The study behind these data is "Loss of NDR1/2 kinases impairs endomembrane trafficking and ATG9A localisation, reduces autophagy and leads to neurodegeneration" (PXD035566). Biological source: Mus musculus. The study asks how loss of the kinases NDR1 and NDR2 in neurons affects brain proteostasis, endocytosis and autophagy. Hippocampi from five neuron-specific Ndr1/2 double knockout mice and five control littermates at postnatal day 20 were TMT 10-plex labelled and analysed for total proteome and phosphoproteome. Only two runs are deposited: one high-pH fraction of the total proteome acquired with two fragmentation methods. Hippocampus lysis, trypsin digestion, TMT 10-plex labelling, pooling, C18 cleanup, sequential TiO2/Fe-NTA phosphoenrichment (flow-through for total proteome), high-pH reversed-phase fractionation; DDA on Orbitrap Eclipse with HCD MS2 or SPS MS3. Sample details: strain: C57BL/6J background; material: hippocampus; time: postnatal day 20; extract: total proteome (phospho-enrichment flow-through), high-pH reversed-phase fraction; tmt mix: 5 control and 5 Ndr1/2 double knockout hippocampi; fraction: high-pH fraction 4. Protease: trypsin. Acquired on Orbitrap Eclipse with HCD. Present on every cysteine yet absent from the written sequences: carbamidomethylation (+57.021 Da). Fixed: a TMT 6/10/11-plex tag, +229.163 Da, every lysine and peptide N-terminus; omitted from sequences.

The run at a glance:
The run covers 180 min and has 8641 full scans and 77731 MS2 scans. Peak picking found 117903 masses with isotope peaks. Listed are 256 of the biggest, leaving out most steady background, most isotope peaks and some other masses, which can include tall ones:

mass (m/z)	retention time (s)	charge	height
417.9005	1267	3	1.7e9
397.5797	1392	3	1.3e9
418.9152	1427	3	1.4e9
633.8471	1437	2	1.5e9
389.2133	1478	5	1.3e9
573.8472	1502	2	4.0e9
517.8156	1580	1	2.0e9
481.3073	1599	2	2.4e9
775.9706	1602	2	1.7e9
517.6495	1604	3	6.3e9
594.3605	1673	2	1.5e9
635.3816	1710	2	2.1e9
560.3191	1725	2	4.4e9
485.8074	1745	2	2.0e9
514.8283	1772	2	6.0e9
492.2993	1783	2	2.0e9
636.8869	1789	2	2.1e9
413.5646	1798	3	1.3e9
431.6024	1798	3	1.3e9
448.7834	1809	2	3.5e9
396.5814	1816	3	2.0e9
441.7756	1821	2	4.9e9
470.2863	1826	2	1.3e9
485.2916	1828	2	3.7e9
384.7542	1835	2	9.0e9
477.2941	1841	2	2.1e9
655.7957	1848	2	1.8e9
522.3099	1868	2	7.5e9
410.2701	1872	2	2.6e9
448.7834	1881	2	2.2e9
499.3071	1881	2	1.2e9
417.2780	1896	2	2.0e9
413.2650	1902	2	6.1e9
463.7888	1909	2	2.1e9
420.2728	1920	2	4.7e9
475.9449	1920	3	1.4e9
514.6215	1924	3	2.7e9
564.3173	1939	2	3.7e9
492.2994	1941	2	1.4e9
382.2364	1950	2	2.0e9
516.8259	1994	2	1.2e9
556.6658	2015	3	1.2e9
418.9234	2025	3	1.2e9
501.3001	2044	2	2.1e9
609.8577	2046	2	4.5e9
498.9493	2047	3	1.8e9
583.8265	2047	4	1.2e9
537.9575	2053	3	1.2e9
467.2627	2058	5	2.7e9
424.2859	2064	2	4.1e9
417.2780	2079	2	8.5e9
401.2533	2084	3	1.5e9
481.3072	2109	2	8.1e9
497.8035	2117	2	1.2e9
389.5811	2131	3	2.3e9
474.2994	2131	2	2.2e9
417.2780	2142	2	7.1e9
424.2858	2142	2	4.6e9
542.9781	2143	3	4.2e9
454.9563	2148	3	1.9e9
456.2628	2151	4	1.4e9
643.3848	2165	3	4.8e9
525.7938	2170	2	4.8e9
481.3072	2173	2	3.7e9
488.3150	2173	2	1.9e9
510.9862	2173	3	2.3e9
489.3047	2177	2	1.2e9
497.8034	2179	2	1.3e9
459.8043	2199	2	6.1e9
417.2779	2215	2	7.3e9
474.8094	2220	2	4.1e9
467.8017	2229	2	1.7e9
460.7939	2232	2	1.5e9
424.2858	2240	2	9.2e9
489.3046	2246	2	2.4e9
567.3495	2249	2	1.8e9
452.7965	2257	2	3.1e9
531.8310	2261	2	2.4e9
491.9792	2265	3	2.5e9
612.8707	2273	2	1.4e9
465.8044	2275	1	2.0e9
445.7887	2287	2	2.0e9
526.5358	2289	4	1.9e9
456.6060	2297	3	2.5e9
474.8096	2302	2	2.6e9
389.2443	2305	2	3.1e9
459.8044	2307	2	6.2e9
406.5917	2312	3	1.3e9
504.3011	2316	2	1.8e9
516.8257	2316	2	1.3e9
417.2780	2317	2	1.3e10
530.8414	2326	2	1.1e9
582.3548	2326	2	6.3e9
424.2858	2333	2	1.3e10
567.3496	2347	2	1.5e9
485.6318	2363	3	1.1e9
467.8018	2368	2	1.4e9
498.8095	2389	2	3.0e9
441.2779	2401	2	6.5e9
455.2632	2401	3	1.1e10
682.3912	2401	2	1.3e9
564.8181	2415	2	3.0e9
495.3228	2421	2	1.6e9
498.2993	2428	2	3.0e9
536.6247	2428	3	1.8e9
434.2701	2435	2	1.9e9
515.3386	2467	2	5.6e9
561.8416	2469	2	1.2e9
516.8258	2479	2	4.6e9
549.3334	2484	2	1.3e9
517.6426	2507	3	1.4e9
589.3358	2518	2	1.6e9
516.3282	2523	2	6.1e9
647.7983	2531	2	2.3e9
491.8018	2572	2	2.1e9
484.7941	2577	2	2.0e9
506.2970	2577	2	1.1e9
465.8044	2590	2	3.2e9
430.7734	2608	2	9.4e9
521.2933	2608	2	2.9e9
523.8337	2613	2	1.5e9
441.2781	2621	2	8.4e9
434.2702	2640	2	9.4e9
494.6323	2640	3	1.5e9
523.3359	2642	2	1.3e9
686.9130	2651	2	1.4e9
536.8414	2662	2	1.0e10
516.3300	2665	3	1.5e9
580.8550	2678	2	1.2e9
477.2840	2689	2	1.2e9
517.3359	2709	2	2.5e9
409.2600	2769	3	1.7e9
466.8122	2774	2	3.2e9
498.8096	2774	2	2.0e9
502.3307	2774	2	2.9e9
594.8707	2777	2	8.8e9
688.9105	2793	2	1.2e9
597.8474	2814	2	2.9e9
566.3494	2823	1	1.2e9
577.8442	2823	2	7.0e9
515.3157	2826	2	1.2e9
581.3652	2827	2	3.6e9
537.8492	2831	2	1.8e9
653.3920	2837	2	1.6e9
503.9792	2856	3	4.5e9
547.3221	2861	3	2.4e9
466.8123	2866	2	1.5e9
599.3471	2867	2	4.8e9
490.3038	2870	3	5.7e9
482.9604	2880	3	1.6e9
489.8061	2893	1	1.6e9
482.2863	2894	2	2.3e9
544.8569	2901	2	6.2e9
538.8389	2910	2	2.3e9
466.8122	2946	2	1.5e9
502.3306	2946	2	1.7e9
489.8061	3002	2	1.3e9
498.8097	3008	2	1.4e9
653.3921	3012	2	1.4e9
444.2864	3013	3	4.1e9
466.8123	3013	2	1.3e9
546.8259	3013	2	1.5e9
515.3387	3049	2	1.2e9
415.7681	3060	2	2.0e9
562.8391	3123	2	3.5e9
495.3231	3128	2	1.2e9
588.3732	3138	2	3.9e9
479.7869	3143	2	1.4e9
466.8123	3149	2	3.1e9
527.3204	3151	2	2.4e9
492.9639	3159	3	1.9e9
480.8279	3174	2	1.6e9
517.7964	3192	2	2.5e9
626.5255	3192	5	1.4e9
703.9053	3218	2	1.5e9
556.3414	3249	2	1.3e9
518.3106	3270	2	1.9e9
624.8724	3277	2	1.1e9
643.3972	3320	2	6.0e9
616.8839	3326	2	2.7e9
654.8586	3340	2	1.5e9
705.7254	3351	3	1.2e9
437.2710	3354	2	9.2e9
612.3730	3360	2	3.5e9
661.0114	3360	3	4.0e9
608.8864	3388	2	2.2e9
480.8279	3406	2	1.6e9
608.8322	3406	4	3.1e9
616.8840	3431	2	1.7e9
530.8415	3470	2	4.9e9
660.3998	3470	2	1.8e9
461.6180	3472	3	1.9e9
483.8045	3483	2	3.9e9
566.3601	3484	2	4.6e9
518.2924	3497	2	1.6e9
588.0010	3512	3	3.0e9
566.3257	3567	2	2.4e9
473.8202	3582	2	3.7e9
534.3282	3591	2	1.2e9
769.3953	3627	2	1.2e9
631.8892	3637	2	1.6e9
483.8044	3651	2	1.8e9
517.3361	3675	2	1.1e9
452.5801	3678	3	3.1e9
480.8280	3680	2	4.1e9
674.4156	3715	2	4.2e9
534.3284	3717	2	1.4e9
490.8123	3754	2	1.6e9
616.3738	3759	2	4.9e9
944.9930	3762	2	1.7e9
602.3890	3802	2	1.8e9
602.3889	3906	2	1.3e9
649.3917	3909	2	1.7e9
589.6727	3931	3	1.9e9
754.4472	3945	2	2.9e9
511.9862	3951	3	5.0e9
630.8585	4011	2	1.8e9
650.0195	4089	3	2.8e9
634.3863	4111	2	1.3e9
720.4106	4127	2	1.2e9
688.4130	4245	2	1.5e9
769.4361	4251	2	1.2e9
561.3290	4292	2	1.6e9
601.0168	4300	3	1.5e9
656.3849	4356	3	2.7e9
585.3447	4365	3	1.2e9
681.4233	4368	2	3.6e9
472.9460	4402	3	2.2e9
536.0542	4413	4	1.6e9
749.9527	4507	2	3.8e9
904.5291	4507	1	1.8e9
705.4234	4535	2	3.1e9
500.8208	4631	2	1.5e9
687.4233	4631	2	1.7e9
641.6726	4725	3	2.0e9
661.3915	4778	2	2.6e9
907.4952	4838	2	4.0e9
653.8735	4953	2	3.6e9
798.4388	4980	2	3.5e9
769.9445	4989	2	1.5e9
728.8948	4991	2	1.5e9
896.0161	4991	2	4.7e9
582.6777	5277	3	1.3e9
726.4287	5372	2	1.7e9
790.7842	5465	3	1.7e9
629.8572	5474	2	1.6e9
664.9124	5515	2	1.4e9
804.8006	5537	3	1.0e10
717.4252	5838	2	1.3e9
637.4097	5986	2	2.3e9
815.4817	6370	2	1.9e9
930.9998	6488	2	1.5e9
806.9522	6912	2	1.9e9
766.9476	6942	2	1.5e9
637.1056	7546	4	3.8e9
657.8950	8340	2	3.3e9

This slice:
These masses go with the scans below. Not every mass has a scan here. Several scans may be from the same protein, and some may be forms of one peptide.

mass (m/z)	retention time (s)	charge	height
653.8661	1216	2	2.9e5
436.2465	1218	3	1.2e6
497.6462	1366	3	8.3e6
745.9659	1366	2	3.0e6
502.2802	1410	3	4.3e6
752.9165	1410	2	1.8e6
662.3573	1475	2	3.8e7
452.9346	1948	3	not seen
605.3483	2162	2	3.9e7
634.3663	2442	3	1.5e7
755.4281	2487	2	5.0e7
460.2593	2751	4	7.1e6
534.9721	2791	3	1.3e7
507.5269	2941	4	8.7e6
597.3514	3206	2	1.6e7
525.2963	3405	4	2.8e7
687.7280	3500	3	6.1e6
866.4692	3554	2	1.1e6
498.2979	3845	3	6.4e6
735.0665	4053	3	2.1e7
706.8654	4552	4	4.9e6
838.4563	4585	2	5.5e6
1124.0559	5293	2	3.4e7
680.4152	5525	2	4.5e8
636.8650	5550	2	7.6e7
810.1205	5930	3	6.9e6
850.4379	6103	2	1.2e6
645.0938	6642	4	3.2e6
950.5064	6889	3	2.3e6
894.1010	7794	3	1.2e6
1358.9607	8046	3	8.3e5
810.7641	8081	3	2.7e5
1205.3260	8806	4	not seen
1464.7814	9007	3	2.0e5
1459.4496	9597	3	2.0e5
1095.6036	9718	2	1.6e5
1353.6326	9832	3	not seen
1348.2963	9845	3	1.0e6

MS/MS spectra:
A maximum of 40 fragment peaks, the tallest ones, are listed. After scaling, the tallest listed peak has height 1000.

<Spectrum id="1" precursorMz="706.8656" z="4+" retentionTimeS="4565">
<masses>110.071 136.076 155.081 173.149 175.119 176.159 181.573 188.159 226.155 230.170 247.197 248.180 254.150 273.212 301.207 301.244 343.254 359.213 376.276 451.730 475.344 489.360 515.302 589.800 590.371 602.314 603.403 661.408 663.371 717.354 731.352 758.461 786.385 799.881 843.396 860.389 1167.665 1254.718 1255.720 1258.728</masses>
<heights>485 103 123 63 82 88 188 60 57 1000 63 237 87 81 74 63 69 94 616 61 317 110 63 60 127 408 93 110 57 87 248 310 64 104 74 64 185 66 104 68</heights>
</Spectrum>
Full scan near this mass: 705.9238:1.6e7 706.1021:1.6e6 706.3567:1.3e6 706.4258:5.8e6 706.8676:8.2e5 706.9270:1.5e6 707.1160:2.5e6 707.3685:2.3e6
Interpreted peaks: 376.276 y1 +K; 475.344 y2 +V; 590.371 y3 +D; 661.408 y4 +A; 758.461 y5 +P; 301.207 b1 +A; 602.314 b3 +WD; 731.352 b10^2; 799.881 b11^2 +H; 843.396 b12^2 +S; 273.212 a1; 155.081 internal PG; 254.150 internal PGV; 110.071 immonium H; 230.170 tag ion
Assignment: AWDWRETGTEHSPGVQPADVK
Conf.: near certain
Not ruled out: -
From: Mth938 domain-containing protein (Aamdc, Q8R0P4)

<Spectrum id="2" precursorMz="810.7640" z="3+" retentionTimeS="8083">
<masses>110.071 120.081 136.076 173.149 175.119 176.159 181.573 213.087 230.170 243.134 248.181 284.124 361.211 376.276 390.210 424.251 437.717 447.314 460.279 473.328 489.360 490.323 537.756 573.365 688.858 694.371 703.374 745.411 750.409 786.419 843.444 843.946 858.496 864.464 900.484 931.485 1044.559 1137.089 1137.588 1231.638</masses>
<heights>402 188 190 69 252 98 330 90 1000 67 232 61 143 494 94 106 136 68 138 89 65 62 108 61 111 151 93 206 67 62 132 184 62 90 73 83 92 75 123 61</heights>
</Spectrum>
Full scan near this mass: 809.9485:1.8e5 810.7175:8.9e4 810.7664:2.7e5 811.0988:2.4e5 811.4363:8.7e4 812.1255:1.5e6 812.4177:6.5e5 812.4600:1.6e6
Interpreted peaks: 175.119 y1 +R; 390.210 y3 +TN; 703.374 y6 +ALE; 931.485 y8 +VE; 843.444 y15^2; 361.211 b1 +M; 460.279 b2 +V; 573.365 b3 +L; 745.411 b5 +GD; 858.496 b6 +I; 1044.559 b8 +AD; 750.409 b12^2; 864.464 b14^2 +VE; 230.170 tag ion; 843.946 y15^2 iso1
Assignment: MVLGDIADRDAIVEALETNR
Conf.: near certain
Not ruled out: -
From: SNF-related serine/threonine-protein kinase (Snrk, Q8VDU5)

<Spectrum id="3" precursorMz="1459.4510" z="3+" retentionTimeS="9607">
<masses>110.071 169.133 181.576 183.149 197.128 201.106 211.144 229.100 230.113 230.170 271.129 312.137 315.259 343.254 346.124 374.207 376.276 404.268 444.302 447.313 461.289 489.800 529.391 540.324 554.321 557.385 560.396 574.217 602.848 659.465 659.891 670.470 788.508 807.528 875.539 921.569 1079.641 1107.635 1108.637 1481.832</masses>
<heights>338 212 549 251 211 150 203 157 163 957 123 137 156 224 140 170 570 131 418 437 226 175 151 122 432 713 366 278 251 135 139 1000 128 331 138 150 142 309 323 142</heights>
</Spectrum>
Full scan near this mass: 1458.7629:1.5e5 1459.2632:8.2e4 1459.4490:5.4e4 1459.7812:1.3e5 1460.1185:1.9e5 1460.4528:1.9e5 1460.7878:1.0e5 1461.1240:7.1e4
Interpreted peaks: 376.276 y1 +K; 447.313 y2 +A; 560.396 y3 +L; 659.465 y4 +V; 788.508 y5 +E; 875.539 y6 +S; 343.254 b1 +L; 444.302 b2 +T; 557.385 b3 +L; 670.470 b4 +L; 807.528 b5 +H; 404.268 b5^2; 921.569 b6 +N; 461.289 b6^2; 489.800 b7^2 +G; 1107.635 b8 +E; 554.321 b8^2; 602.848 b9^2 +P; 315.259 a1; 529.391 a3; 1079.641 a8; 169.133 internal PV-CO; 183.149 internal PL-CO; 197.128 internal PV; 201.106 internal PM-CO; 211.144 internal PL; 229.100 internal PM; 230.113 internal TQ; 346.124 internal TED; 374.207 internal PLY; 574.217 internal PMTED; 110.071 immonium H; 230.170 tag ion; 1108.637 b8 iso1
Assignment: LTLLHNGEPLYIPVTQEPAPMTEDLLEEQSEVLAK
Conf.: very likely
Not ruled out: -
From: Rab3 GTPase-activating protein catalytic subunit (Rab3gap1, Q80UJ7)

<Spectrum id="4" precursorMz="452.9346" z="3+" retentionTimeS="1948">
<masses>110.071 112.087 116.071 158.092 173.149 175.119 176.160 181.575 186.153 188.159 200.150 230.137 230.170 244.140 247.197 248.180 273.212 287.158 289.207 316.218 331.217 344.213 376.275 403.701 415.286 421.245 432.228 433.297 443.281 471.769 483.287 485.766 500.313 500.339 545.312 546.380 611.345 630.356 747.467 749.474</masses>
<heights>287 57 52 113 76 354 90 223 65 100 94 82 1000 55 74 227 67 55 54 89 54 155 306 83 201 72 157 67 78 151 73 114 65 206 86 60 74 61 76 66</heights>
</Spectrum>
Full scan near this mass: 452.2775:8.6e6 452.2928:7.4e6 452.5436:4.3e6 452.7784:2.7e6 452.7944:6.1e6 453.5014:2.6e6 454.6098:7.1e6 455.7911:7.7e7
Interpreted peaks: 175.119 y1 +R; 630.356 y5; 344.213 b1 +N; 500.313 b2 +R; 421.245 b5^2 +QVN; 485.766 b6^2 +E; 158.092 y1-NH3; 483.287 b2-NH3; 611.345 b3-NH3; 316.218 a1; 112.087 immonium R-NH3; 230.170 tag ion
Assignment: NRQVNELVR
Conf.: near certain
Not ruled out: -
From: Platelet-activating factor acetylhydrolase IB subunit alpha1 (Pafah1b3, Q61205)

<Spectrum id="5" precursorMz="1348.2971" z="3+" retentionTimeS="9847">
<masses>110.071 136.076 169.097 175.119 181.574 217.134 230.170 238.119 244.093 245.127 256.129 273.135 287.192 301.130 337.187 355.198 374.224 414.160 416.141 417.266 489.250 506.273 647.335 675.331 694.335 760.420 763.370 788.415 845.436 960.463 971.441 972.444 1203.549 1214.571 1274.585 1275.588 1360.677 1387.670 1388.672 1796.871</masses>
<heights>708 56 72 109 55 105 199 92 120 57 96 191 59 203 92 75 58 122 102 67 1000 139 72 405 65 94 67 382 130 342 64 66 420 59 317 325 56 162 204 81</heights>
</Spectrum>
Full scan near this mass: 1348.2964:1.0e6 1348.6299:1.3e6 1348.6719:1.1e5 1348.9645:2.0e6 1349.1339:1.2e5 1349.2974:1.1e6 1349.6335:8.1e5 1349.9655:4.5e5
Interpreted peaks: 175.119 y1 +R; 506.273 y4 +PFS; 694.335 y6 +GM; 971.441 y8 +NY; 287.192 b1 +G; 374.224 b2 +S; 489.250 b3 +D; 675.331 b4 +W; 788.415 b5 +L; 845.436 b6 +G; 960.463 b7 +D; 1203.549 b9 +QD; 1274.585 b10 +A; 1387.670 b11 +I; 245.127 y2-NH3; 647.335 a4; 760.420 a5; 169.097 internal AP; 238.119 internal PAS-H2O; 244.093 internal DQ; 256.129 internal PAS; 273.135 internal HY-CO; 301.130 internal HY; 355.198 internal PASV; 416.141 internal GDQD; 110.071 immonium H; 136.076 immonium Y; 230.170 tag ion; 972.444 y8 iso1; 1275.588 b10 iso1; 1388.672 b11 iso1
Assignment: GSDWLGDQDAIHYMTEQAPASVVELENYGMPFSR
Conf.: very likely
Not ruled out: -
From: Succinate dehydrogenase [ubiquinone] flavoprotein subunit, mitochondrial (Sdha, Q8K2B3)

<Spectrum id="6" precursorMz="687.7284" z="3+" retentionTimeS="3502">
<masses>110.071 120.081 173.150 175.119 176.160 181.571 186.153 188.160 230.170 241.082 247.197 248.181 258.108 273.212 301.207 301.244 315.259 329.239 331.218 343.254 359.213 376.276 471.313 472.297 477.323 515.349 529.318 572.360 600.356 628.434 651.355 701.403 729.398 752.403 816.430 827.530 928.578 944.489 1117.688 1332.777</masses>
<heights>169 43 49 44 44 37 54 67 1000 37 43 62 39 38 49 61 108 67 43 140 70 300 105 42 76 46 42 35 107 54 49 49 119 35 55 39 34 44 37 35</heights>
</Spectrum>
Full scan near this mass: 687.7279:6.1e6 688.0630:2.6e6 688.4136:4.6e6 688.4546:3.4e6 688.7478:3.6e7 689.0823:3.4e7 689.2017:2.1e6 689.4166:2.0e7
Interpreted peaks: 376.276 y1 +K; 1117.688 y8; 1332.777 y10 +SQ; 343.254 b1 +L; 471.313 b2 +Q; 600.356 b3 +E; 729.398 b4 +E; 816.430 b5 +S; 944.489 b6 +Q; 515.349 y2-NH3; 628.434 y3-NH3; 827.530 y5-NH3; 928.578 y6-NH3; 315.259 a1; 572.360 a3; 701.403 a4; 230.170 tag ion
Assignment: LQEESQTATAQLRK
Conf.: near certain
Not ruled out: -
From: Signal-induced proliferation-associated 1-like protein 2 (Sipa1l2, Q80TE4)

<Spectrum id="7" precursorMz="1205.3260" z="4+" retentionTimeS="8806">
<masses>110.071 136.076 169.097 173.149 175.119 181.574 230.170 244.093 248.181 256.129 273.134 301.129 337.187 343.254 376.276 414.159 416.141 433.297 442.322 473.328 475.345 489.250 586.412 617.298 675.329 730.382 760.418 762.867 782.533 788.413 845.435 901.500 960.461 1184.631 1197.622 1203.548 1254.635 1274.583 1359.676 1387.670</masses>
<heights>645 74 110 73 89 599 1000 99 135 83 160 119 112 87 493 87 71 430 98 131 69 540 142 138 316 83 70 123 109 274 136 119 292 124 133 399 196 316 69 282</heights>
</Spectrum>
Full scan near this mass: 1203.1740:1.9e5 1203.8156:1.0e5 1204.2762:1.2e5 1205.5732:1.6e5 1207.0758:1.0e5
Against scan 5, the neutral mass is about 775.41 Da heavier. The peaks in common include that scan's b3, b4, b5, b6, b7, b9, b10 and b11.
Interpreted peaks: 376.276 y1 +K; 433.297 y2 +G; 489.250 b3 +GSD; 675.329 b4 +W; 788.413 b5 +L; 845.435 b6 +G; 960.461 b7 +D; 1203.548 b9 +QD; 1274.583 b10 +A; 1387.670 b11 +I; 762.867 b12^2 +H; 760.418 a5; 1359.676 a11; 169.097 internal AP; 244.093 internal DQ; 256.129 internal PAS; 273.134 internal HY-CO; 301.129 internal HY; 416.141 internal GDQD; 110.071 immonium H; 136.076 immonium Y; 230.170 tag ion
Assignment: GSDWLGDQDAIHYMTEQAPASVVELENYGM[+15.9949]PFSRTEDGK
Conf.: toss-up
Not ruled out: GSDWLGDQDAIHYM[+15.9949]TEQAPASVVELENYGMPFSRTEDGK, long shot
From: Succinate dehydrogenase [ubiquinone] flavoprotein subunit, mitochondrial (Sdha, Q8K2B3)

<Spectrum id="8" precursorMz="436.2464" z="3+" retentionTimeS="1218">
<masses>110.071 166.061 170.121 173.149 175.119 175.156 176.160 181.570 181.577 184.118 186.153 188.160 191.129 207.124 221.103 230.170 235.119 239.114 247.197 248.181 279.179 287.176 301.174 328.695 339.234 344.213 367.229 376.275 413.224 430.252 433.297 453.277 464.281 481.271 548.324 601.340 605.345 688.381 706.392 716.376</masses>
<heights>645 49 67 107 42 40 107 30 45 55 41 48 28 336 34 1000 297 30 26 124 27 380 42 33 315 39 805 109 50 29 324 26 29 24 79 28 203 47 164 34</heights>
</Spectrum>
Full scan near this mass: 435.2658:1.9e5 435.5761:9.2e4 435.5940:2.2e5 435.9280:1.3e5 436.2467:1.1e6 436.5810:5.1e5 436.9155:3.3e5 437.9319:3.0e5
Interpreted peaks: 376.275 y1 +K; 433.297 y2 +G; 548.324 y3 +D; 605.345 y4 +G; 706.392 y5 +T; 367.229 b1 +H; 184.118 b1^2; 464.281 b2 +P; 601.340 b3 +H; 301.174 b3^2; 688.381 y5-H2O; 413.224 y6-H2O^2; 339.234 a1; 207.124 internal PH-CO; 221.103 internal HT-H2O; 235.119 internal PH; 239.114 internal HT; 110.071 immonium H; 230.170 tag ion
Assignment: HPHTGDGK
Conf.: near certain
Not ruled out: -
From: Death-associated protein 1 (Dap, Q91XC8)

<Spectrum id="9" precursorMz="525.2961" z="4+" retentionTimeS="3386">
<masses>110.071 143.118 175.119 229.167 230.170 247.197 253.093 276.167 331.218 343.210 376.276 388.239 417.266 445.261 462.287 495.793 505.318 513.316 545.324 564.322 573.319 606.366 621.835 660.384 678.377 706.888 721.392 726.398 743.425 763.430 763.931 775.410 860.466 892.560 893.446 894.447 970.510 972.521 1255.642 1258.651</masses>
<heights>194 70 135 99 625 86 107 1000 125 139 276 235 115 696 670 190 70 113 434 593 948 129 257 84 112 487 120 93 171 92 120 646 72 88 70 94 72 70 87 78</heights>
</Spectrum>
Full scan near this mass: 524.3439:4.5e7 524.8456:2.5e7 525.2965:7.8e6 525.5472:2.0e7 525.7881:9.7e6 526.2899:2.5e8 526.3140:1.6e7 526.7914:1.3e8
Interpreted peaks: 376.276 y1 +K; 505.318 y2 +E; 606.366 y3 +T; 721.392 y4 +D; 495.793 y6^2 +LR; 564.322 y7^2 +H; 621.835 y8^2 +D; 678.377 y9^2 +L; 706.888 y10^2 +G; 763.430 y11^2 +L; 331.218 b1 +T; 388.239 b2 +G; 445.261 b3 +G; 573.319 b4 +Q; 743.425 b6 +LG; 860.466 y5-NH3; 726.398 b6-NH3; 417.266 a3; 545.324 a4; 253.093 internal DH; 110.071 immonium H; 230.170 tag ion; 763.931 y11^2 iso1
Assignment: TGGQLGLDHLRDTEK
Conf.: near certain
Not ruled out: -
From: Rab3 GTPase-activating protein catalytic subunit (Rab3gap1, Q80UJ7)

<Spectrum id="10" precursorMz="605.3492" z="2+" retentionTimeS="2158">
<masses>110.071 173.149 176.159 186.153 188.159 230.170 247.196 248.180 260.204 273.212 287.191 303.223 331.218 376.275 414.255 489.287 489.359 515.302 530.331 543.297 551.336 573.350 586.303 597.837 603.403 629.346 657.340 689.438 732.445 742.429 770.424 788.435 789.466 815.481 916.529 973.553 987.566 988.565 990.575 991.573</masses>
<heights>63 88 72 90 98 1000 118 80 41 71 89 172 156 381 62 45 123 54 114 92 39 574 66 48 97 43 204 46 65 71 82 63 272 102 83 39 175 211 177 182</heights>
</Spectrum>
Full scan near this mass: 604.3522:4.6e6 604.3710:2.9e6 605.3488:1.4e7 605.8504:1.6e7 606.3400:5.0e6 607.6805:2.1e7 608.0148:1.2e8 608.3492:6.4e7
Interpreted peaks: 376.275 y1 +K; 489.359 y2 +L; 689.438 y4 +EA; 287.191 b1 +G; 586.303 b4-CH4SO; 657.340 b5-CH4SO; 770.424 b6-CH4SO; 573.350 prec-CH4SO^2; 230.170 tag ion
Assignment: GM[+15.9949]SEALK
Conf.: very likely
Not ruled out: -
From: Mth938 domain-containing protein (Aamdc, Q8R0P4)

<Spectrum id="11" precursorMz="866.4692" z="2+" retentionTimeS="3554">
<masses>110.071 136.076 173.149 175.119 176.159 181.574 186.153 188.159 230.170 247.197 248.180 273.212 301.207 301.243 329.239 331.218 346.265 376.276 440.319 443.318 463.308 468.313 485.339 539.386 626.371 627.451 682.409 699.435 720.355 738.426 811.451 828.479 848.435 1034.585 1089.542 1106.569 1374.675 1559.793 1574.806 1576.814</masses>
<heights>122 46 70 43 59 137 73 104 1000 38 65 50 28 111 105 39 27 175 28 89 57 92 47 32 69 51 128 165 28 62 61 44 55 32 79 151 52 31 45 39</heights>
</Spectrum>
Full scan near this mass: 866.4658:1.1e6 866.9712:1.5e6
Interpreted peaks: 376.276 y1 +K; 463.308 y2 +S; 626.371 y3 +Y; 329.239 b1 +V; 485.339 b2 +R; 699.435 b4 +VD; 828.479 b5 +E; 1106.569 b7 +YD; 468.313 b2-NH3; 682.409 b4-NH3; 811.451 b5-NH3; 1089.542 b7-NH3; 301.243 a1; 136.076 immonium Y; 230.170 tag ion
Assignment: VRVDEYDYSK
Conf.: near certain
Not ruled out: -
From: Succinate dehydrogenase [ubiquinone] flavoprotein subunit, mitochondrial (Sdha, Q8K2B3)

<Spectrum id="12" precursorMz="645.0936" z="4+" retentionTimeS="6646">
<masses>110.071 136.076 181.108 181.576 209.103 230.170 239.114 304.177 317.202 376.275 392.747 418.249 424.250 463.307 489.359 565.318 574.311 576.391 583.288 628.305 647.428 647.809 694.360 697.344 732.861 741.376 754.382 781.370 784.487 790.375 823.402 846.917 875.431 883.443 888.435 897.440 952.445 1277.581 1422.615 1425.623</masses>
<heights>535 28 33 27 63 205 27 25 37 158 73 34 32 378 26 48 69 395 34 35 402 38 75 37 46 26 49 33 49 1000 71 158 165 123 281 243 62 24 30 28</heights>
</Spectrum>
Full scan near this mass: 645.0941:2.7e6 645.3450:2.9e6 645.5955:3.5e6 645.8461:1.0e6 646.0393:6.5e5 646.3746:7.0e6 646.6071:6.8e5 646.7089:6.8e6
Interpreted peaks: 376.275 y1 +K; 463.307 y2 +S; 576.391 y3 +L; 647.428 y4 +A; 784.487 y5 +H; 392.747 y5^2; 317.202 b1 +S; 418.249 b2 +T; 565.318 b3 +F; 694.360 b4 +E; 823.402 b5 +E; 952.445 b6 +E; 583.288 b8^2 +GR; 647.809 b9^2 +E; 697.344 b10^2 +V; 732.861 b11^2 +A; 790.375 b12^2 +D; 846.917 b13^2 +I; 897.440 b14^2 +T; 1277.581 b9-NH3; 781.370 b12-H2O^2; 888.435 b14-H2O^2; 181.108 internal HA-CO; 209.103 internal HA; 239.114 internal TH; 110.071 immonium H; 230.170 tag ion
Assignment: STFEEEGREVADITHALSK
Conf.: near certain
Not ruled out: -
From: Rab3 GTPase-activating protein catalytic subunit (Rab3gap1, Q80UJ7)

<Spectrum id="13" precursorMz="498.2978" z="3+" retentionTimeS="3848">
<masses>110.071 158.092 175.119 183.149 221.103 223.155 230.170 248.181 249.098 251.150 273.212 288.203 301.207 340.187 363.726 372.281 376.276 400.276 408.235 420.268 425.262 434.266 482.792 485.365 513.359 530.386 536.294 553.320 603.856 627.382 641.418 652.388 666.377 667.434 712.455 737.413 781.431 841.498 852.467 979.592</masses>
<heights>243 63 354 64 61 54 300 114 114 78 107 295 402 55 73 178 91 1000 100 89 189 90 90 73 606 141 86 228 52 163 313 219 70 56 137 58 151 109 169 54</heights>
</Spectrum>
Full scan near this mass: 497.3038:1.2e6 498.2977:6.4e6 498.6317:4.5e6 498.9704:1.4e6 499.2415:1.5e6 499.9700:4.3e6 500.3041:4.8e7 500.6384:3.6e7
Interpreted peaks: 175.119 y1 +R; 288.203 y2 +L; 425.262 y3 +H; 553.320 y4 +Q; 652.388 y5 +V; 781.431 y6 +E; 852.467 y7 +A; 301.207 b1 +A; 400.276 b2 +V; 513.359 b3 +L; 641.418 b4 +Q; 712.455 b5 +A; 841.498 b6 +E; 158.092 y1-NH3; 408.235 y3-NH3; 536.294 y4-NH3; 273.212 a1; 372.281 a2; 485.365 a3; 223.155 internal HL-CO; 251.150 internal HL; 110.071 immonium H; 230.170 tag ion
Assignment: AVLQAEVQHLR
Conf.: near certain
Not ruled out: -
From: Signal-induced proliferation-associated 1-like protein 2 (Sipa1l2, Q80TE4)

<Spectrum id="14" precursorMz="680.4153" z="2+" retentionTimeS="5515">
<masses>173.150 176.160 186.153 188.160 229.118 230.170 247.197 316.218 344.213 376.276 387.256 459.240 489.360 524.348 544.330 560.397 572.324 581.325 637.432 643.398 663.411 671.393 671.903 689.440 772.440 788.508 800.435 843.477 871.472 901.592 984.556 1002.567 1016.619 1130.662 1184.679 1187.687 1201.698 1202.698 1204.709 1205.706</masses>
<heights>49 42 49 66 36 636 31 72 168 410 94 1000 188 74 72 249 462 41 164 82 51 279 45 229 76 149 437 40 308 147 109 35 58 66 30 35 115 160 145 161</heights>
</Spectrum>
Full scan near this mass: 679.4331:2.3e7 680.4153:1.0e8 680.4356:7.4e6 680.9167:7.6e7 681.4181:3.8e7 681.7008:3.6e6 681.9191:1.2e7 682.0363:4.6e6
Interpreted peaks: 376.276 y1 +K; 489.360 y2 +L; 560.397 y3 +A; 689.440 y4 +E; 788.508 y5 +V; 901.592 y6 +L; 1016.619 y7 +D; 344.213 b1 +N; 459.240 b2 +D; 572.324 b3 +L; 671.393 b4 +V; 800.435 b5 +E; 871.472 b6 +A; 984.556 b7 +L; 316.218 a1; 544.330 a3; 643.398 a4; 772.440 a5; 843.477 a6; 671.903 prec-NH3^2; 229.118 internal DL; 230.170 tag ion
Assignment: NDLVEALK
Conf.: near certain
Not ruled out: -
From: Isoform 2 of F-actin-capping protein subunit beta (Capzb, P47757-2) (or a close relative)

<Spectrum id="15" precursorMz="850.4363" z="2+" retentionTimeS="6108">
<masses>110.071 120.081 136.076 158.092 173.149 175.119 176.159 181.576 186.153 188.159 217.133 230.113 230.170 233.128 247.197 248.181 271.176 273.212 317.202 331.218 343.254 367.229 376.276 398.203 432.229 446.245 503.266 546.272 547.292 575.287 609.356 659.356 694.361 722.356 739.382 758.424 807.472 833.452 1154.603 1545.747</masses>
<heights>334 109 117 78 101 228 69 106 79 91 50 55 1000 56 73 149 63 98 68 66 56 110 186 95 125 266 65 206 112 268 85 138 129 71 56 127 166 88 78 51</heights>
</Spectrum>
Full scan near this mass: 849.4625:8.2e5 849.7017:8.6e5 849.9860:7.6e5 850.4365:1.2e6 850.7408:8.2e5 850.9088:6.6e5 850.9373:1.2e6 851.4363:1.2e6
Interpreted peaks: 175.119 y1 +R; 1154.603 y9; 317.202 b1 +S; 546.272 b3 +ND; 659.356 b4 +L; 758.424 b5 +V; 158.092 y1-NH3; 120.081 immonium F; 136.076 immonium Y; 230.170 tag ion
Assignment: SNDLVLSCPYFR
Conf.: very likely
Not ruled out: -
From: Signal-induced proliferation-associated 1-like protein 2 (Sipa1l2, Q80TE4)

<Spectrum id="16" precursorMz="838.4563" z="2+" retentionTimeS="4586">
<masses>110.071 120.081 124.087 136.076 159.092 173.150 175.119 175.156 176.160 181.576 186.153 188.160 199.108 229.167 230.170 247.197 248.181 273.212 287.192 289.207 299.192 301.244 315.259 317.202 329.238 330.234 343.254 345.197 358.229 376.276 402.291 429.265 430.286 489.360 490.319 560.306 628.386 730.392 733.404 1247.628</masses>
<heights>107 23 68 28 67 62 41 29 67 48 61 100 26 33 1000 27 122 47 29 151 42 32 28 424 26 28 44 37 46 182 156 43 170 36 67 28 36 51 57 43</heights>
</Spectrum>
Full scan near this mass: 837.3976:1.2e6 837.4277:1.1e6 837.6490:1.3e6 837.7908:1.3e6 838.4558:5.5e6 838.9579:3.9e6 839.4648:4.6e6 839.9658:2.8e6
Interpreted peaks: 376.276 y1 +K; 490.319 y2 +N; 733.404 y4 +NE; 317.202 b1 +S; 430.286 b2 +L; 628.386 b4 +PT; 289.207 a1; 402.291 a2; 159.092 immonium W; 230.170 tag ion
Assignment: SLPTWENENK
Conf.: near certain
Not ruled out: -
From: Cellular retinoic acid-binding protein 1 (Crabp1, P62965)

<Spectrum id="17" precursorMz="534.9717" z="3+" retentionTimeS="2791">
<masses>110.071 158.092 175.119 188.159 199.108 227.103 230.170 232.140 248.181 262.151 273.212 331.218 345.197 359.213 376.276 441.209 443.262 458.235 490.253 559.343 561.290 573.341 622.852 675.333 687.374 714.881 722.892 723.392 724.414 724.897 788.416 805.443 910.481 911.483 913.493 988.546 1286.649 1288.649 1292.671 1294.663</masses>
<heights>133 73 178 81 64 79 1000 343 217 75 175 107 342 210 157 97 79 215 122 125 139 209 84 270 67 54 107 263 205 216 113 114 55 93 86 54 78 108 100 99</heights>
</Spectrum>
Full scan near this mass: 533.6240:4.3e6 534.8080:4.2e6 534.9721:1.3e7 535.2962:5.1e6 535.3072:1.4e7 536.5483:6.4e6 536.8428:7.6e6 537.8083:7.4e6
Interpreted peaks: 175.119 y1 +R; 232.140 y2 +G; 458.235 y4 +PE; 622.852 y9^2; 359.213 b1 +E; 490.253 b2 +M; 561.290 b3 +A; 675.333 b4 +N; 788.416 b5 +L; 573.341 b6^2 +K; 158.092 y1-NH3; 441.209 y4-NH3; 331.218 a1; 230.170 tag ion
Assignment: EMANLKPEGR
Conf.: near certain
Not ruled out: -
From: Rab3 GTPase-activating protein catalytic subunit (Rab3gap1, Q80UJ7)

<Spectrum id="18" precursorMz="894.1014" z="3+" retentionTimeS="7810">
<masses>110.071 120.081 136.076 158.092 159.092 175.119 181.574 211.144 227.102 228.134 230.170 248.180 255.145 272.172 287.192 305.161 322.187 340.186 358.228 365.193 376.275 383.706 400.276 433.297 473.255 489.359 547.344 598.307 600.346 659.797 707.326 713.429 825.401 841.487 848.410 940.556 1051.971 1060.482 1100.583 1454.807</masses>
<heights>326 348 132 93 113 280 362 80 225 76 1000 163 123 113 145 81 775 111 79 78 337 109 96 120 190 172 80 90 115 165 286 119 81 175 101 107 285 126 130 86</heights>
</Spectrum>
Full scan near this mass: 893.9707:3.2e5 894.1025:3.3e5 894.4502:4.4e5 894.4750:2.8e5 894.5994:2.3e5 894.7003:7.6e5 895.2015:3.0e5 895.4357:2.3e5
Interpreted peaks: 175.119 y1 +R; 322.187 y2 +F; 287.192 b1 +G; 400.276 b2 +I; 547.344 b3 +F; 848.410 b13^2; 158.092 y1-NH3; 305.161 y2-NH3; 120.081 immonium F; 159.092 immonium W; 230.170 tag ion
Assignment: GIFTSGTWEERSDEISFADFR via the M+1 peak
Conf.: very likely
Not ruled out: -
From: Rab3 GTPase-activating protein catalytic subunit (Rab3gap1, Q80UJ7)

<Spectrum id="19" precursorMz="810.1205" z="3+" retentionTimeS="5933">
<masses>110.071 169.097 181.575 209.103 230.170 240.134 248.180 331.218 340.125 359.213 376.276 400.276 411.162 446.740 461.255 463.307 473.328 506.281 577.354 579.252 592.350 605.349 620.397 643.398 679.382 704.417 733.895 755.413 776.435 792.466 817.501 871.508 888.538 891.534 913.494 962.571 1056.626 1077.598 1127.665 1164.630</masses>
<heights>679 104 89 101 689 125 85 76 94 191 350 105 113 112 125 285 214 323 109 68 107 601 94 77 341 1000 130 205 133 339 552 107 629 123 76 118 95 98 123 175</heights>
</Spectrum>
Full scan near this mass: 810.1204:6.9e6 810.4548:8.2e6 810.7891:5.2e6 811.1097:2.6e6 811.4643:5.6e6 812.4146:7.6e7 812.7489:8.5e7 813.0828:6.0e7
Interpreted peaks: 376.276 y1 +K; 463.307 y2 +S; 592.350 y3 +E; 679.382 y4 +S; 792.466 y5 +L; 891.534 y6 +V; 962.571 y7 +A; 1077.598 y8 +D; 1164.630 y9 +S; 359.213 b1 +E; 506.281 b2 +F; 605.349 b3 +V; 704.417 b4 +V; 817.501 b5 +I; 888.538 b6 +A; 1056.626 b8 +PA; 1127.665 b9 +A; 733.895 b12^2 +HSD; 331.218 a1; 577.354 a3; 169.097 internal AP; 209.103 internal AH; 240.134 internal APA; 340.125 internal HSD; 411.162 internal AHSD; 579.252 internal PAAHSD; 110.071 immonium H; 230.170 tag ion
Assignment: EFVVIAPAAHSDAVLSESK
Conf.: near certain
Not ruled out: -
From: Rab3 GTPase-activating protein catalytic subunit (Rab3gap1, Q80UJ7)
Probable co-eluting peptide: LQATLDM[+15.9949]QSGIIHAAEEK (3+), giving 643.398 b4; 776.435 y5; 871.508 b6; 913.494 y6

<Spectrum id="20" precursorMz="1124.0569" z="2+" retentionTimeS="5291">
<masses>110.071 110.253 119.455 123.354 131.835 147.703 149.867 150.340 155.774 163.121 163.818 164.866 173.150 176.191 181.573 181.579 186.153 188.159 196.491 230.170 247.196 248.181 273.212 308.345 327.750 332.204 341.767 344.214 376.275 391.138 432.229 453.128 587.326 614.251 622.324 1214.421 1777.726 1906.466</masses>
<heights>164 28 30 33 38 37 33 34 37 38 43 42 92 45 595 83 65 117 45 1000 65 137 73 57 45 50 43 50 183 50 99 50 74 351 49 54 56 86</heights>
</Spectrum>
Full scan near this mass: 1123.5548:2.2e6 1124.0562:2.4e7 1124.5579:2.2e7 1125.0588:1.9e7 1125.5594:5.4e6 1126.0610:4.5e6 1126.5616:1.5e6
Interpreted peaks: -
Assignment: not identified

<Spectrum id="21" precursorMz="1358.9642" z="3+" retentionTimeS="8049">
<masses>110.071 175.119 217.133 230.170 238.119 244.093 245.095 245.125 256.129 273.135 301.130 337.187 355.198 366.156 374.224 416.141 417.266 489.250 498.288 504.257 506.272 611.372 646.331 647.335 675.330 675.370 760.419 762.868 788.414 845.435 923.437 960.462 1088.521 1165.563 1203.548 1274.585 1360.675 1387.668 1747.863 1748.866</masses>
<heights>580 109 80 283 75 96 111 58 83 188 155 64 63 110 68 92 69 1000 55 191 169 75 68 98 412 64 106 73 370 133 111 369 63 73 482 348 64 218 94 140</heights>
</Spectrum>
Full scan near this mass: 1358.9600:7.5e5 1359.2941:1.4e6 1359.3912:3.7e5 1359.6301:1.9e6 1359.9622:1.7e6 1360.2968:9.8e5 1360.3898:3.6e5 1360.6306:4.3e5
Compared with scan 5, this peptide measures about 32.00 Da heavier. The peaks in common include that scan's b5, b6, b7, b9, b10, b11, y1 and y4.
Interpreted peaks: 175.119 y1 +R; 506.272 y4 +PFS; 374.224 b2 +GS; 489.250 b3 +D; 675.330 b4 +W; 788.414 b5 +L; 845.435 b6 +G; 960.462 b7 +D; 1088.521 b8 +Q; 1203.548 b9 +D; 1274.585 b10 +A; 1387.668 b11 +I; 762.868 b12^2 +H; 245.125 y2-NH3; 646.331 y6-CH4SO; 923.437 y8-CH4SO; 1165.563 y10-CH4SO; 1747.863 y16-CH4SO; 647.335 a4; 760.419 a5; 238.119 internal PAS-H2O; 244.093 internal DQ; 245.095 internal M[+15.9949]P; 256.129 internal PAS; 273.135 internal HY-CO; 301.130 internal HY; 355.198 internal PASV; 416.141 internal GDQD; 110.071 immonium H; 230.170 tag ion; 1748.866 y16-CH4SO iso1
Assignment: GSDWLGDQDAIHYM[+15.9949]TEQAPASVVELENYGM[+15.9949]PFSR
Conf.: very likely
Not ruled out: -
From: Succinate dehydrogenase [ubiquinone] flavoprotein subunit, mitochondrial (Sdha, Q8K2B3)

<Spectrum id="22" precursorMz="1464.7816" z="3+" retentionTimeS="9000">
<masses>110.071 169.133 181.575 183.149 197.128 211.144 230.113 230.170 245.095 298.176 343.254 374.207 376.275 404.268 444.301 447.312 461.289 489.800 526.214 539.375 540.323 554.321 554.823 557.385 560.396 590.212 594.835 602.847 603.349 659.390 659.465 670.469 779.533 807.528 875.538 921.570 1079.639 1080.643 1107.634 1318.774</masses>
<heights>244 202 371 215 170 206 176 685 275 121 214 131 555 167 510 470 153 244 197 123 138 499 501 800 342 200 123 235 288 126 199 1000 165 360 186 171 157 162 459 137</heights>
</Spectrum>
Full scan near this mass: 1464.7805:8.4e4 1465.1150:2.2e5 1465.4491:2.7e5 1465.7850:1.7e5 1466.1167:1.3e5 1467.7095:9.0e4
Compared with scan 3, the neutral mass is about 15.99 Da heavier. Recurring here: scan 3's b8, b8^2, b9^2, y1, y2, y3, y4 and y6.
Interpreted peaks: 376.275 y1 +K; 447.312 y2 +A; 560.396 y3 +L; 659.465 y4 +V; 875.538 y6 +SE; 343.254 b1 +L; 444.301 b2 +T; 557.385 b3 +L; 670.469 b4 +L; 807.528 b5 +H; 404.268 b5^2; 921.570 b6 +N; 461.289 b6^2; 489.800 b7^2 +G; 1107.634 b8 +E; 554.321 b8^2; 602.847 b9^2 +P; 659.390 b10^2 +L; 539.375 b3-H2O; 779.533 a5; 1079.639 a8; 169.133 internal PV-CO; 183.149 internal PL-CO; 197.128 internal PV; 211.144 internal PL; 230.113 internal TQ; 245.095 internal PM[+15.9949]; 298.176 internal PVT; 374.207 internal PLY; 590.212 internal PM[+15.9949]TED; 110.071 immonium H; 230.170 tag ion; 554.823 b8^2 iso1; 603.349 b9^2 iso1; 1080.643 a8 iso1
Assignment: LTLLHNGEPLYIPVTQEPAPM[+15.9949]TEDLLEEQSEVLAK
Conf.: very likely
Not ruled out: -
From: Rab3 GTPase-activating protein catalytic subunit (Rab3gap1, Q80UJ7)

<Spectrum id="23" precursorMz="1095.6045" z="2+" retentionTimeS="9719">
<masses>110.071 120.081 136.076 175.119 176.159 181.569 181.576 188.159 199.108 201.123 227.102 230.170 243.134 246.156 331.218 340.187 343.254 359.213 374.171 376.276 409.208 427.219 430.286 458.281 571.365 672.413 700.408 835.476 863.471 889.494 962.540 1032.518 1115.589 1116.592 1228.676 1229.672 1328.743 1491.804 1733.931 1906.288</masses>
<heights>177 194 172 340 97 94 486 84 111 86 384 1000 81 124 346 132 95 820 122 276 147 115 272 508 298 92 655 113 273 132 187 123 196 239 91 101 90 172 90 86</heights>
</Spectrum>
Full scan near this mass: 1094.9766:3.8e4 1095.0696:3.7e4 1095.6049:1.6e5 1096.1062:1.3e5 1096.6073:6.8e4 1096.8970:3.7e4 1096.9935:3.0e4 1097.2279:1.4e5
Interpreted peaks: 175.119 y1 +R; 889.494 y7; 1115.589 y9 +PE; 1228.676 y10 +I; 359.213 b1 +E; 458.281 b2 +V; 571.365 b3 +L; 700.408 b4 +E; 863.471 b5 +Y; 962.540 b6 +V; 331.218 a1; 430.286 a2; 672.413 a4; 835.476 a5; 199.108 internal PE-CO; 201.123 internal LS; 227.102 internal PE; 243.134 internal LE; 340.187 internal IPE; 427.219 internal PELS; 136.076 immonium Y; 230.170 tag ion; 1116.592 y9 iso1; 1229.672 y10 iso1
Assignment: EVLEYVIPELSIQCLR
Conf.: near certain
Not ruled out: -
From: Signal-induced proliferation-associated 1-like protein 2 (Sipa1l2, Q80TE4)

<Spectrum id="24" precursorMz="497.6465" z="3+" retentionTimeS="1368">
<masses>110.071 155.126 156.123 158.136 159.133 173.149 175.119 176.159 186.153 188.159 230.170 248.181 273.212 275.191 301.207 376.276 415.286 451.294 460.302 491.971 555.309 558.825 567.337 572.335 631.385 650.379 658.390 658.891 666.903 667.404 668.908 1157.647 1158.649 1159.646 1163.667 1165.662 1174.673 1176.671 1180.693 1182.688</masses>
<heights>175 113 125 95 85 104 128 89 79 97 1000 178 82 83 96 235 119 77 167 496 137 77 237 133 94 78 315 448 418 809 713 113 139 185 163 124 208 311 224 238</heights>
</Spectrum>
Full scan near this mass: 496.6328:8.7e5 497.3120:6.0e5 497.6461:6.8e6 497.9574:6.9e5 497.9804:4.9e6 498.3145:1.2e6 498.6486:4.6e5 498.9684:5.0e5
Interpreted peaks: 376.276 y1 +K; 460.302 y4^2 +EGK; 301.207 b1 +A; 572.335 b3 +RD; 451.294 y4-H2O^2; 555.309 b3-NH3; 273.212 a1; 491.971 prec-NH3^3; 230.170 tag ion
Assignment: ARDEGKK
Conf.: near certain
Not ruled out: -
From: Rab3 GTPase-activating protein catalytic subunit (Rab3gap1, Q80UJ7)

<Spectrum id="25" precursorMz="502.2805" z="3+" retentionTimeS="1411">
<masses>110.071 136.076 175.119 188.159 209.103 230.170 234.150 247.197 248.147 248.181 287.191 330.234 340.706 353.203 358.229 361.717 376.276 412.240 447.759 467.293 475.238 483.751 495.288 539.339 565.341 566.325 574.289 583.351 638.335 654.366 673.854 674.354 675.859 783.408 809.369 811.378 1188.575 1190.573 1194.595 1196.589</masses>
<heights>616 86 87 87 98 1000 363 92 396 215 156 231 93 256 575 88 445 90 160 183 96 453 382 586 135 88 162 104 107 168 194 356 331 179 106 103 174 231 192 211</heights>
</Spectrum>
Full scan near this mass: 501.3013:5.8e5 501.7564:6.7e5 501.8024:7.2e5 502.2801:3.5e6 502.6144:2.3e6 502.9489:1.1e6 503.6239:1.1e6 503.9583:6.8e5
Interpreted peaks: 376.276 y1 +K; 539.339 y2 +Y; 654.366 y3 +D; 783.408 y4 +E; 287.191 b1 +G; 358.229 b2 +A; 495.288 b3 +H; 248.147 b3^2; 566.325 b4 +A; 361.717 b5^2 +R; 483.751 b7^2 +ED; 353.203 b5-NH3^2; 475.238 b7-NH3^2; 330.234 a2; 467.293 a3; 209.103 internal AH; 110.071 immonium H; 136.076 immonium Y; 230.170 tag ion
Assignment: GAHAREDYK
Conf.: near certain
Not ruled out: -
From: Succinate dehydrogenase [ubiquinone] flavoprotein subunit, mitochondrial (Sdha, Q8K2B3)

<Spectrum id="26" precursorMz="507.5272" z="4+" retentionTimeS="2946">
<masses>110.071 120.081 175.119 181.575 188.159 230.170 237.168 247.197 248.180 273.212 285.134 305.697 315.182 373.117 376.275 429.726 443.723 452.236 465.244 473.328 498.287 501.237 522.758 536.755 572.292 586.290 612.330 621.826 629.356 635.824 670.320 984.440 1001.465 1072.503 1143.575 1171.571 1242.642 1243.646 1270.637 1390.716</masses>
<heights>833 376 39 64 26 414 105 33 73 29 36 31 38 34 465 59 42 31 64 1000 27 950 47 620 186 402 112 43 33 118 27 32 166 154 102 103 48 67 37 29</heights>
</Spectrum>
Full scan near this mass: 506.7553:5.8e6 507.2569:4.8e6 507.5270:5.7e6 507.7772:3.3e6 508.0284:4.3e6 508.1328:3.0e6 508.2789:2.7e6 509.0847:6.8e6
Interpreted peaks: 376.275 y1 +K; 473.328 y2 +P; 237.168 y2^2; 305.697 y3^2 +H; 629.356 b3 +REN; 315.182 b3^2; 443.723 b5^2 +PC; 1001.465 b6 +D; 501.237 b6^2; 1072.503 b7 +A; 536.755 b7^2; 1171.571 b8 +V; 586.290 b8^2; 1270.637 b9 +V; 635.824 b9^2; 498.287 b2-NH3; 612.330 b3-NH3; 984.440 b6-NH3; 1143.575 a8; 1242.642 a9; 285.134 internal FH; 373.117 internal PCD; 110.071 immonium H; 120.081 immonium F; 230.170 tag ion; 1243.646 a9 iso1
Assignment: RENPCDAVVFHPK
Conf.: near certain
Not ruled out: -
From: Porphobilinogen deaminase (Hmbs, P22907)

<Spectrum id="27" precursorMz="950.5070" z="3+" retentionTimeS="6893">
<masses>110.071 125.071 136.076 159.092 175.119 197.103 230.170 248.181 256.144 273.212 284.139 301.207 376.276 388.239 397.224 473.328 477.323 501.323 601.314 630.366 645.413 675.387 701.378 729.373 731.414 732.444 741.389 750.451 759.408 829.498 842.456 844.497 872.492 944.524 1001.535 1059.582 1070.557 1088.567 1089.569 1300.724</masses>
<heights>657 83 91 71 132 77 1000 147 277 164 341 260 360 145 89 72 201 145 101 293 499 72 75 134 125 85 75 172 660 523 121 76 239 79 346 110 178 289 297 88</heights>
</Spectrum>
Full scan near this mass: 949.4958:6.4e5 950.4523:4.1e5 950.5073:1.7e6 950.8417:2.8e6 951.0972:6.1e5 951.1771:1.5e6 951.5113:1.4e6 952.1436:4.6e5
Interpreted peaks: 376.276 y1 +K; 477.323 y2 +T; 645.413 y4 +PA; 732.444 y5 +S; 829.498 y6 +P; 944.524 y7 +D; 301.207 b1 +A; 388.239 b2 +S; 501.323 b3 +L; 630.366 b4 +E; 759.408 b5 +E; 872.492 b6 +I; 1001.535 b7 +E; 1088.567 b8 +S; 1070.557 b8-H2O; 273.212 a1; 473.328 a3; 731.414 a5; 844.497 a6; 256.144 internal PW-CO; 284.139 internal PW; 397.224 internal PWL; 110.071 immonium H; 159.092 immonium W; 230.170 tag ion; 1089.569 b8 iso1
Assignment: ASLEEIESHPWLQGVDPSPATK
Conf.: near certain
Not ruled out: -
From: SNF-related serine/threonine-protein kinase (Snrk, Q8VDU5)

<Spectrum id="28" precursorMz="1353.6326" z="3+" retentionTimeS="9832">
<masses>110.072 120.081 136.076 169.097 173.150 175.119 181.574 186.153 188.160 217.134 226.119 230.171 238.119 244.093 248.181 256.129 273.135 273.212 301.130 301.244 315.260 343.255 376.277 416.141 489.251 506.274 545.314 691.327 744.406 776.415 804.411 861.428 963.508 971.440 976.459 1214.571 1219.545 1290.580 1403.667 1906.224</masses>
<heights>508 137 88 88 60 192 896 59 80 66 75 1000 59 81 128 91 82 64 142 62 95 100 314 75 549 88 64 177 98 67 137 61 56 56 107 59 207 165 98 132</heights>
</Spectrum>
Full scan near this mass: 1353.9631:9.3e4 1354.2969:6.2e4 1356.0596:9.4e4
Interpreted peaks: 175.119 y1 +R; 506.274 y4 +PFS; 971.440 y8; 489.251 b3 +GSD; 691.327 b4 +W[+15.9949]; 804.411 b5 +L; 861.428 b6 +G; 976.459 b7 +D; 1219.545 b9 +QD; 1290.580 b10 +A; 1403.667 b11 +I; 776.415 a5; 238.119 internal PAS-H2O; 256.129 internal PAS; 416.141 internal GDQD; 110.072 immonium H; 120.081 immonium F; 136.076 immonium Y; 230.171 tag ion
Assignment: GSDW[+15.9949]LGDQDAIHYMTEQAPASVVELENYGMPFSR
Conf.: toss-up
Not ruled out: -
From: Succinate dehydrogenase [ubiquinone] flavoprotein subunit, mitochondrial (Sdha, Q8K2B3), if the peptide is right

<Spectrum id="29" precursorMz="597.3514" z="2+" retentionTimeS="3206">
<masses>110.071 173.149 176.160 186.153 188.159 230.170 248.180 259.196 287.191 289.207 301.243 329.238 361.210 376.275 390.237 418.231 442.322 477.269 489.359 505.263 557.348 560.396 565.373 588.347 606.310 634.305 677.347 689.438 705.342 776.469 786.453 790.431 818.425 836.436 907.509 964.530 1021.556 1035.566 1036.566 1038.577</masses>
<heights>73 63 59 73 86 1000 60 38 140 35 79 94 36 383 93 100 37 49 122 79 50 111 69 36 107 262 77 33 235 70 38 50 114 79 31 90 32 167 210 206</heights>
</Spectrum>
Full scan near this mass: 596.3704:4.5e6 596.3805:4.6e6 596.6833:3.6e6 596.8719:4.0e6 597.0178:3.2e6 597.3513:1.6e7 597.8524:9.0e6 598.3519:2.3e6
Compared with scan 10, this peptide measures about 16.00 Da lighter. Recurring here: scan 10's b1, y1, y2 and y4.
Interpreted peaks: 376.275 y1 +K; 489.359 y2 +L; 560.396 y3 +A; 689.438 y4 +E; 776.469 y5 +S; 907.509 y6 +M; 287.191 b1 +G; 418.231 b2 +M; 505.263 b3 +S; 634.305 b4 +E; 705.342 b5 +A; 818.425 b6 +L; 259.196 a1; 390.237 a2; 477.269 a3; 606.310 a4; 677.347 a5; 790.431 a6; 588.347 prec-H2O^2; 230.170 tag ion
Assignment: GMSEALK
Conf.: near certain
Not ruled out: -
From: Mth938 domain-containing protein (Aamdc, Q8R0P4)

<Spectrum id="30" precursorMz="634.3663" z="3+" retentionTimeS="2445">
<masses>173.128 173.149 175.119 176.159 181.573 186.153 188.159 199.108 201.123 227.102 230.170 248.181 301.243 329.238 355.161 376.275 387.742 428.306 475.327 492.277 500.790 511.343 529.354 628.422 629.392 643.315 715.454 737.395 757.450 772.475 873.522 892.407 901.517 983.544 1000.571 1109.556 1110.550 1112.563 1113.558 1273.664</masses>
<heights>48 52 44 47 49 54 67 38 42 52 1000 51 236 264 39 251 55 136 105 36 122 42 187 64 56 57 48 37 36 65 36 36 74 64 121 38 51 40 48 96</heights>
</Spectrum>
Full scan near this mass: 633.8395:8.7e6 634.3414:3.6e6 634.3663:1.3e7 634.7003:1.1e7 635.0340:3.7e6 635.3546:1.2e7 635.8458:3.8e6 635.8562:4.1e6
Interpreted peaks: 376.275 y1 +K; 387.742 y4^2 +QNR; 1000.571 y6 +PE; 500.790 y6^2; 1273.664 y9 +SGE; 737.395 y11^2 +TV; 329.238 b1 +V; 428.306 b2 +V; 529.354 b3 +T; 628.422 b4 +V; 715.454 b5 +S; 772.475 b6 +G; 901.517 b7 +E; 629.392 y3-NH3; 757.450 y4-NH3; 983.544 y6-NH3; 492.277 y6-NH3^2; 511.343 b3-H2O; 301.243 a1; 873.522 a7; 173.128 internal VT-CO; 199.108 internal EP-CO; 201.123 internal VT; 227.102 internal EP; 355.161 internal PEQ; 230.170 tag ion
Assignment: VVTVSGEPEQNRK
Conf.: near certain
Not ruled out: -
From: RNA-binding protein Nova-1 (Nova1, Q9JKN6)

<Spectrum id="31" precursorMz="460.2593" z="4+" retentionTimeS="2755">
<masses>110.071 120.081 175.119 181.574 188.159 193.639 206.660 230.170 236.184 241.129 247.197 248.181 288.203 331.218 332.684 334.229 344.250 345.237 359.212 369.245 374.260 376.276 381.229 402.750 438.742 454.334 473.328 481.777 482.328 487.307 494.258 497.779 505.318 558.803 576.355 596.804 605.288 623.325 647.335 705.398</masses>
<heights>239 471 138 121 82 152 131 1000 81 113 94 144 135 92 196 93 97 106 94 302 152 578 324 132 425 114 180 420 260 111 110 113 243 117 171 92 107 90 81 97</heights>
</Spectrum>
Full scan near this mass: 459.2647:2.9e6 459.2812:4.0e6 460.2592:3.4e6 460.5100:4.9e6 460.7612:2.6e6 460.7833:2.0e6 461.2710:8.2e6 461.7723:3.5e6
Interpreted peaks: 376.276 y1 +K; 505.318 y2 +E; 576.355 y3 +A; 705.398 y4 +E; 481.777 y6^2 +TR; 596.804 y8^2 +DD; 193.639 b1^2 +R; 381.229 b4^2 +LFD; 438.742 b5^2 +D; 487.307 y2-H2O; 482.328 b2-NH3; 558.803 b7-NH3^2; 623.325 b8-NH3^2; 120.081 immonium F; 230.170 tag ion
Assignment: RLFDDTREAEK
Conf.: near certain
Not ruled out: -
From: Rab3 GTPase-activating protein catalytic subunit (Rab3gap1, Q80UJ7)

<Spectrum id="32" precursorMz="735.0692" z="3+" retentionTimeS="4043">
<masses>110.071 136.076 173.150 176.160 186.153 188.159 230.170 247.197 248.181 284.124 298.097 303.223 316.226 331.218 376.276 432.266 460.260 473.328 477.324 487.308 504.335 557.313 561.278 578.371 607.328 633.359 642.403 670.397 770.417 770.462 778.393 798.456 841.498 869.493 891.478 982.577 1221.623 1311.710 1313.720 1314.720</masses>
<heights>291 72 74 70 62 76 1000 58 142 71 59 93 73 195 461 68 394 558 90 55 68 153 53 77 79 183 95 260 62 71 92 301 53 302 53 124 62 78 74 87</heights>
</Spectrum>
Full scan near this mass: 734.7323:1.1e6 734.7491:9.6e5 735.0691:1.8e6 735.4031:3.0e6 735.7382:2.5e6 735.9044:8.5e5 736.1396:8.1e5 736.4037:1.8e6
Interpreted peaks: 376.276 y1 +K; 473.328 y2 +P; 633.359 y3 +C; 770.417 y4 +H; 1221.623 y9; 331.218 b1 +T; 460.260 b2 +E; 557.313 b3 +P; 670.397 b4 +L; 798.456 b5 +Q; 869.493 b6 +A; 982.577 b7 +L; 303.223 a1; 432.266 a2; 642.403 a4; 770.462 a5; 841.498 a6; 284.124 internal PEG; 298.097 internal HC; 110.071 immonium H; 230.170 tag ion
Assignment: TEPLQALPEGPAHCPK
Conf.: near certain
Not ruled out: -
From: Protein dispatched homolog 2 (Disp2, Q8CIP5)

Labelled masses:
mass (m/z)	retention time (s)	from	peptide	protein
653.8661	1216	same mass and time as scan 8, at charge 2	HPHTGDGK	Dap
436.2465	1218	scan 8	HPHTGDGK	Dap
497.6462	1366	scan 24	ARDEGKK	Rab3gap1
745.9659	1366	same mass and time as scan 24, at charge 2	ARDEGKK	Rab3gap1
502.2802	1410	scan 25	GAHAREDYK	Sdha
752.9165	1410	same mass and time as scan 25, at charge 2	GAHAREDYK	Sdha
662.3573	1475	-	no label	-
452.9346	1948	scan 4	NRQVNELVR	Pafah1b3
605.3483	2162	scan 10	GM[+15.9949]SEALK	Aamdc
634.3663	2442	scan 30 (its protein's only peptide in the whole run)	VVTVSGEPEQNRK	Nova1 (rests on one peptide)
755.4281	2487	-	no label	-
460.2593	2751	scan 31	RLFDDTREAEK	Rab3gap1
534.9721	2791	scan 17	EMANLKPEGR	Rab3gap1
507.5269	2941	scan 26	RENPCDAVVFHPK	Hmbs
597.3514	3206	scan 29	GMSEALK	Aamdc
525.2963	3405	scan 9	TGGQLGLDHLRDTEK	Rab3gap1
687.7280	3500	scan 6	LQEESQTATAQLRK	Sipa1l2
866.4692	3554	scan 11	VRVDEYDYSK	Sdha
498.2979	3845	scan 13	AVLQAEVQHLR	Sipa1l2
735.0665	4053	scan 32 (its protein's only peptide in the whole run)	TEPLQALPEGPAHCPK	Disp2 (rests on one peptide)
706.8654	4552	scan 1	AWDWRETGTEHSPGVQPADVK	Aamdc
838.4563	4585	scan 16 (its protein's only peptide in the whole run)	SLPTWENENK	Crabp1 (rests on one peptide)
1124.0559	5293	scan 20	no label	-
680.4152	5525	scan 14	NDLVEALK	Capzb (or a close relative)
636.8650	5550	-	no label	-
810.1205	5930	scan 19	EFVVIAPAAHSDAVLSESK	Rab3gap1
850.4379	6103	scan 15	SNDLVLSCPYFR	Sipa1l2
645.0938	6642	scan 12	STFEEEGREVADITHALSK	Rab3gap1
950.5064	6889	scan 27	ASLEEIESHPWLQGVDPSPATK	Snrk
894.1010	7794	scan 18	GIFTSGTWEERSDEISFADFR via the M+1 peak	Rab3gap1
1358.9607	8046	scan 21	GSDWLGDQDAIHYM[+15.9949]TEQAPASVVELENYGM[+15.9949]PFSR	Sdha
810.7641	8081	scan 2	MVLGDIADRDAIVEALETNR	Snrk
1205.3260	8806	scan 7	GSDWLGDQDAIHYMTEQAPASVVELENYGM[+15.9949]PFSRTEDGK (site uncertain)	Sdha
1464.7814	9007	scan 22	LTLLHNGEPLYIPVTQEPAPM[+15.9949]TEDLLEEQSEVLAK	Rab3gap1
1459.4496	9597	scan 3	LTLLHNGEPLYIPVTQEPAPMTEDLLEEQSEVLAK	Rab3gap1
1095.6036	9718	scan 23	EVLEYVIPELSIQCLR	Sipa1l2
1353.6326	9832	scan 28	GSDW[+15.9949]LGDQDAIHYMTEQAPASVVELENYGMPFSR (only a guess)	Sdha, if the peptide is right
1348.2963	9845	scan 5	GSDWLGDQDAIHYMTEQAPASVVELENYGMPFSR	Sdha

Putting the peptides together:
- Scans 1, 10 and 29: 2 peptides of Mth938 domain-containing protein (Aamdc, Q8R0P4). These scans cover residues 35-55 and 70-76 of its 122 residues.
- Scans 2 and 27: 2 peptides of SNF-related serine/threonine-protein kinase (Snrk, Q8VDU5). These scans cover residues 258-279 and 302-321 of its 748 residues.
- Scans 3, 9, 12, 17, 18, 19, 22, 24 and 31: 8 peptides of Rab3 GTPase-activating protein catalytic subunit (Rab3gap1, Q80UJ7). These scans cover residues 51-71, 126-144, 348-366, 528-534, 552-566, 610-619, 626-660 and 753-763 of its 981 residues.
- Scans 5, 7, 11, 21 and 25: 4 peptides of Succinate dehydrogenase [ubiquinone] flavoprotein subunit, mitochondrial (Sdha, Q8K2B3). These scans cover residues 129-167 and 590-608 of its 664 residues. Scan 28 may belong here too.
- Scans 6, 13, 15 and 23: 4 peptides of Signal-induced proliferation-associated 1-like protein 2 (Sipa1l2, Q80TE4). These scans cover residues 403-414, 569-584, 1680-1690 and 1696-1709 of its 1722 residues.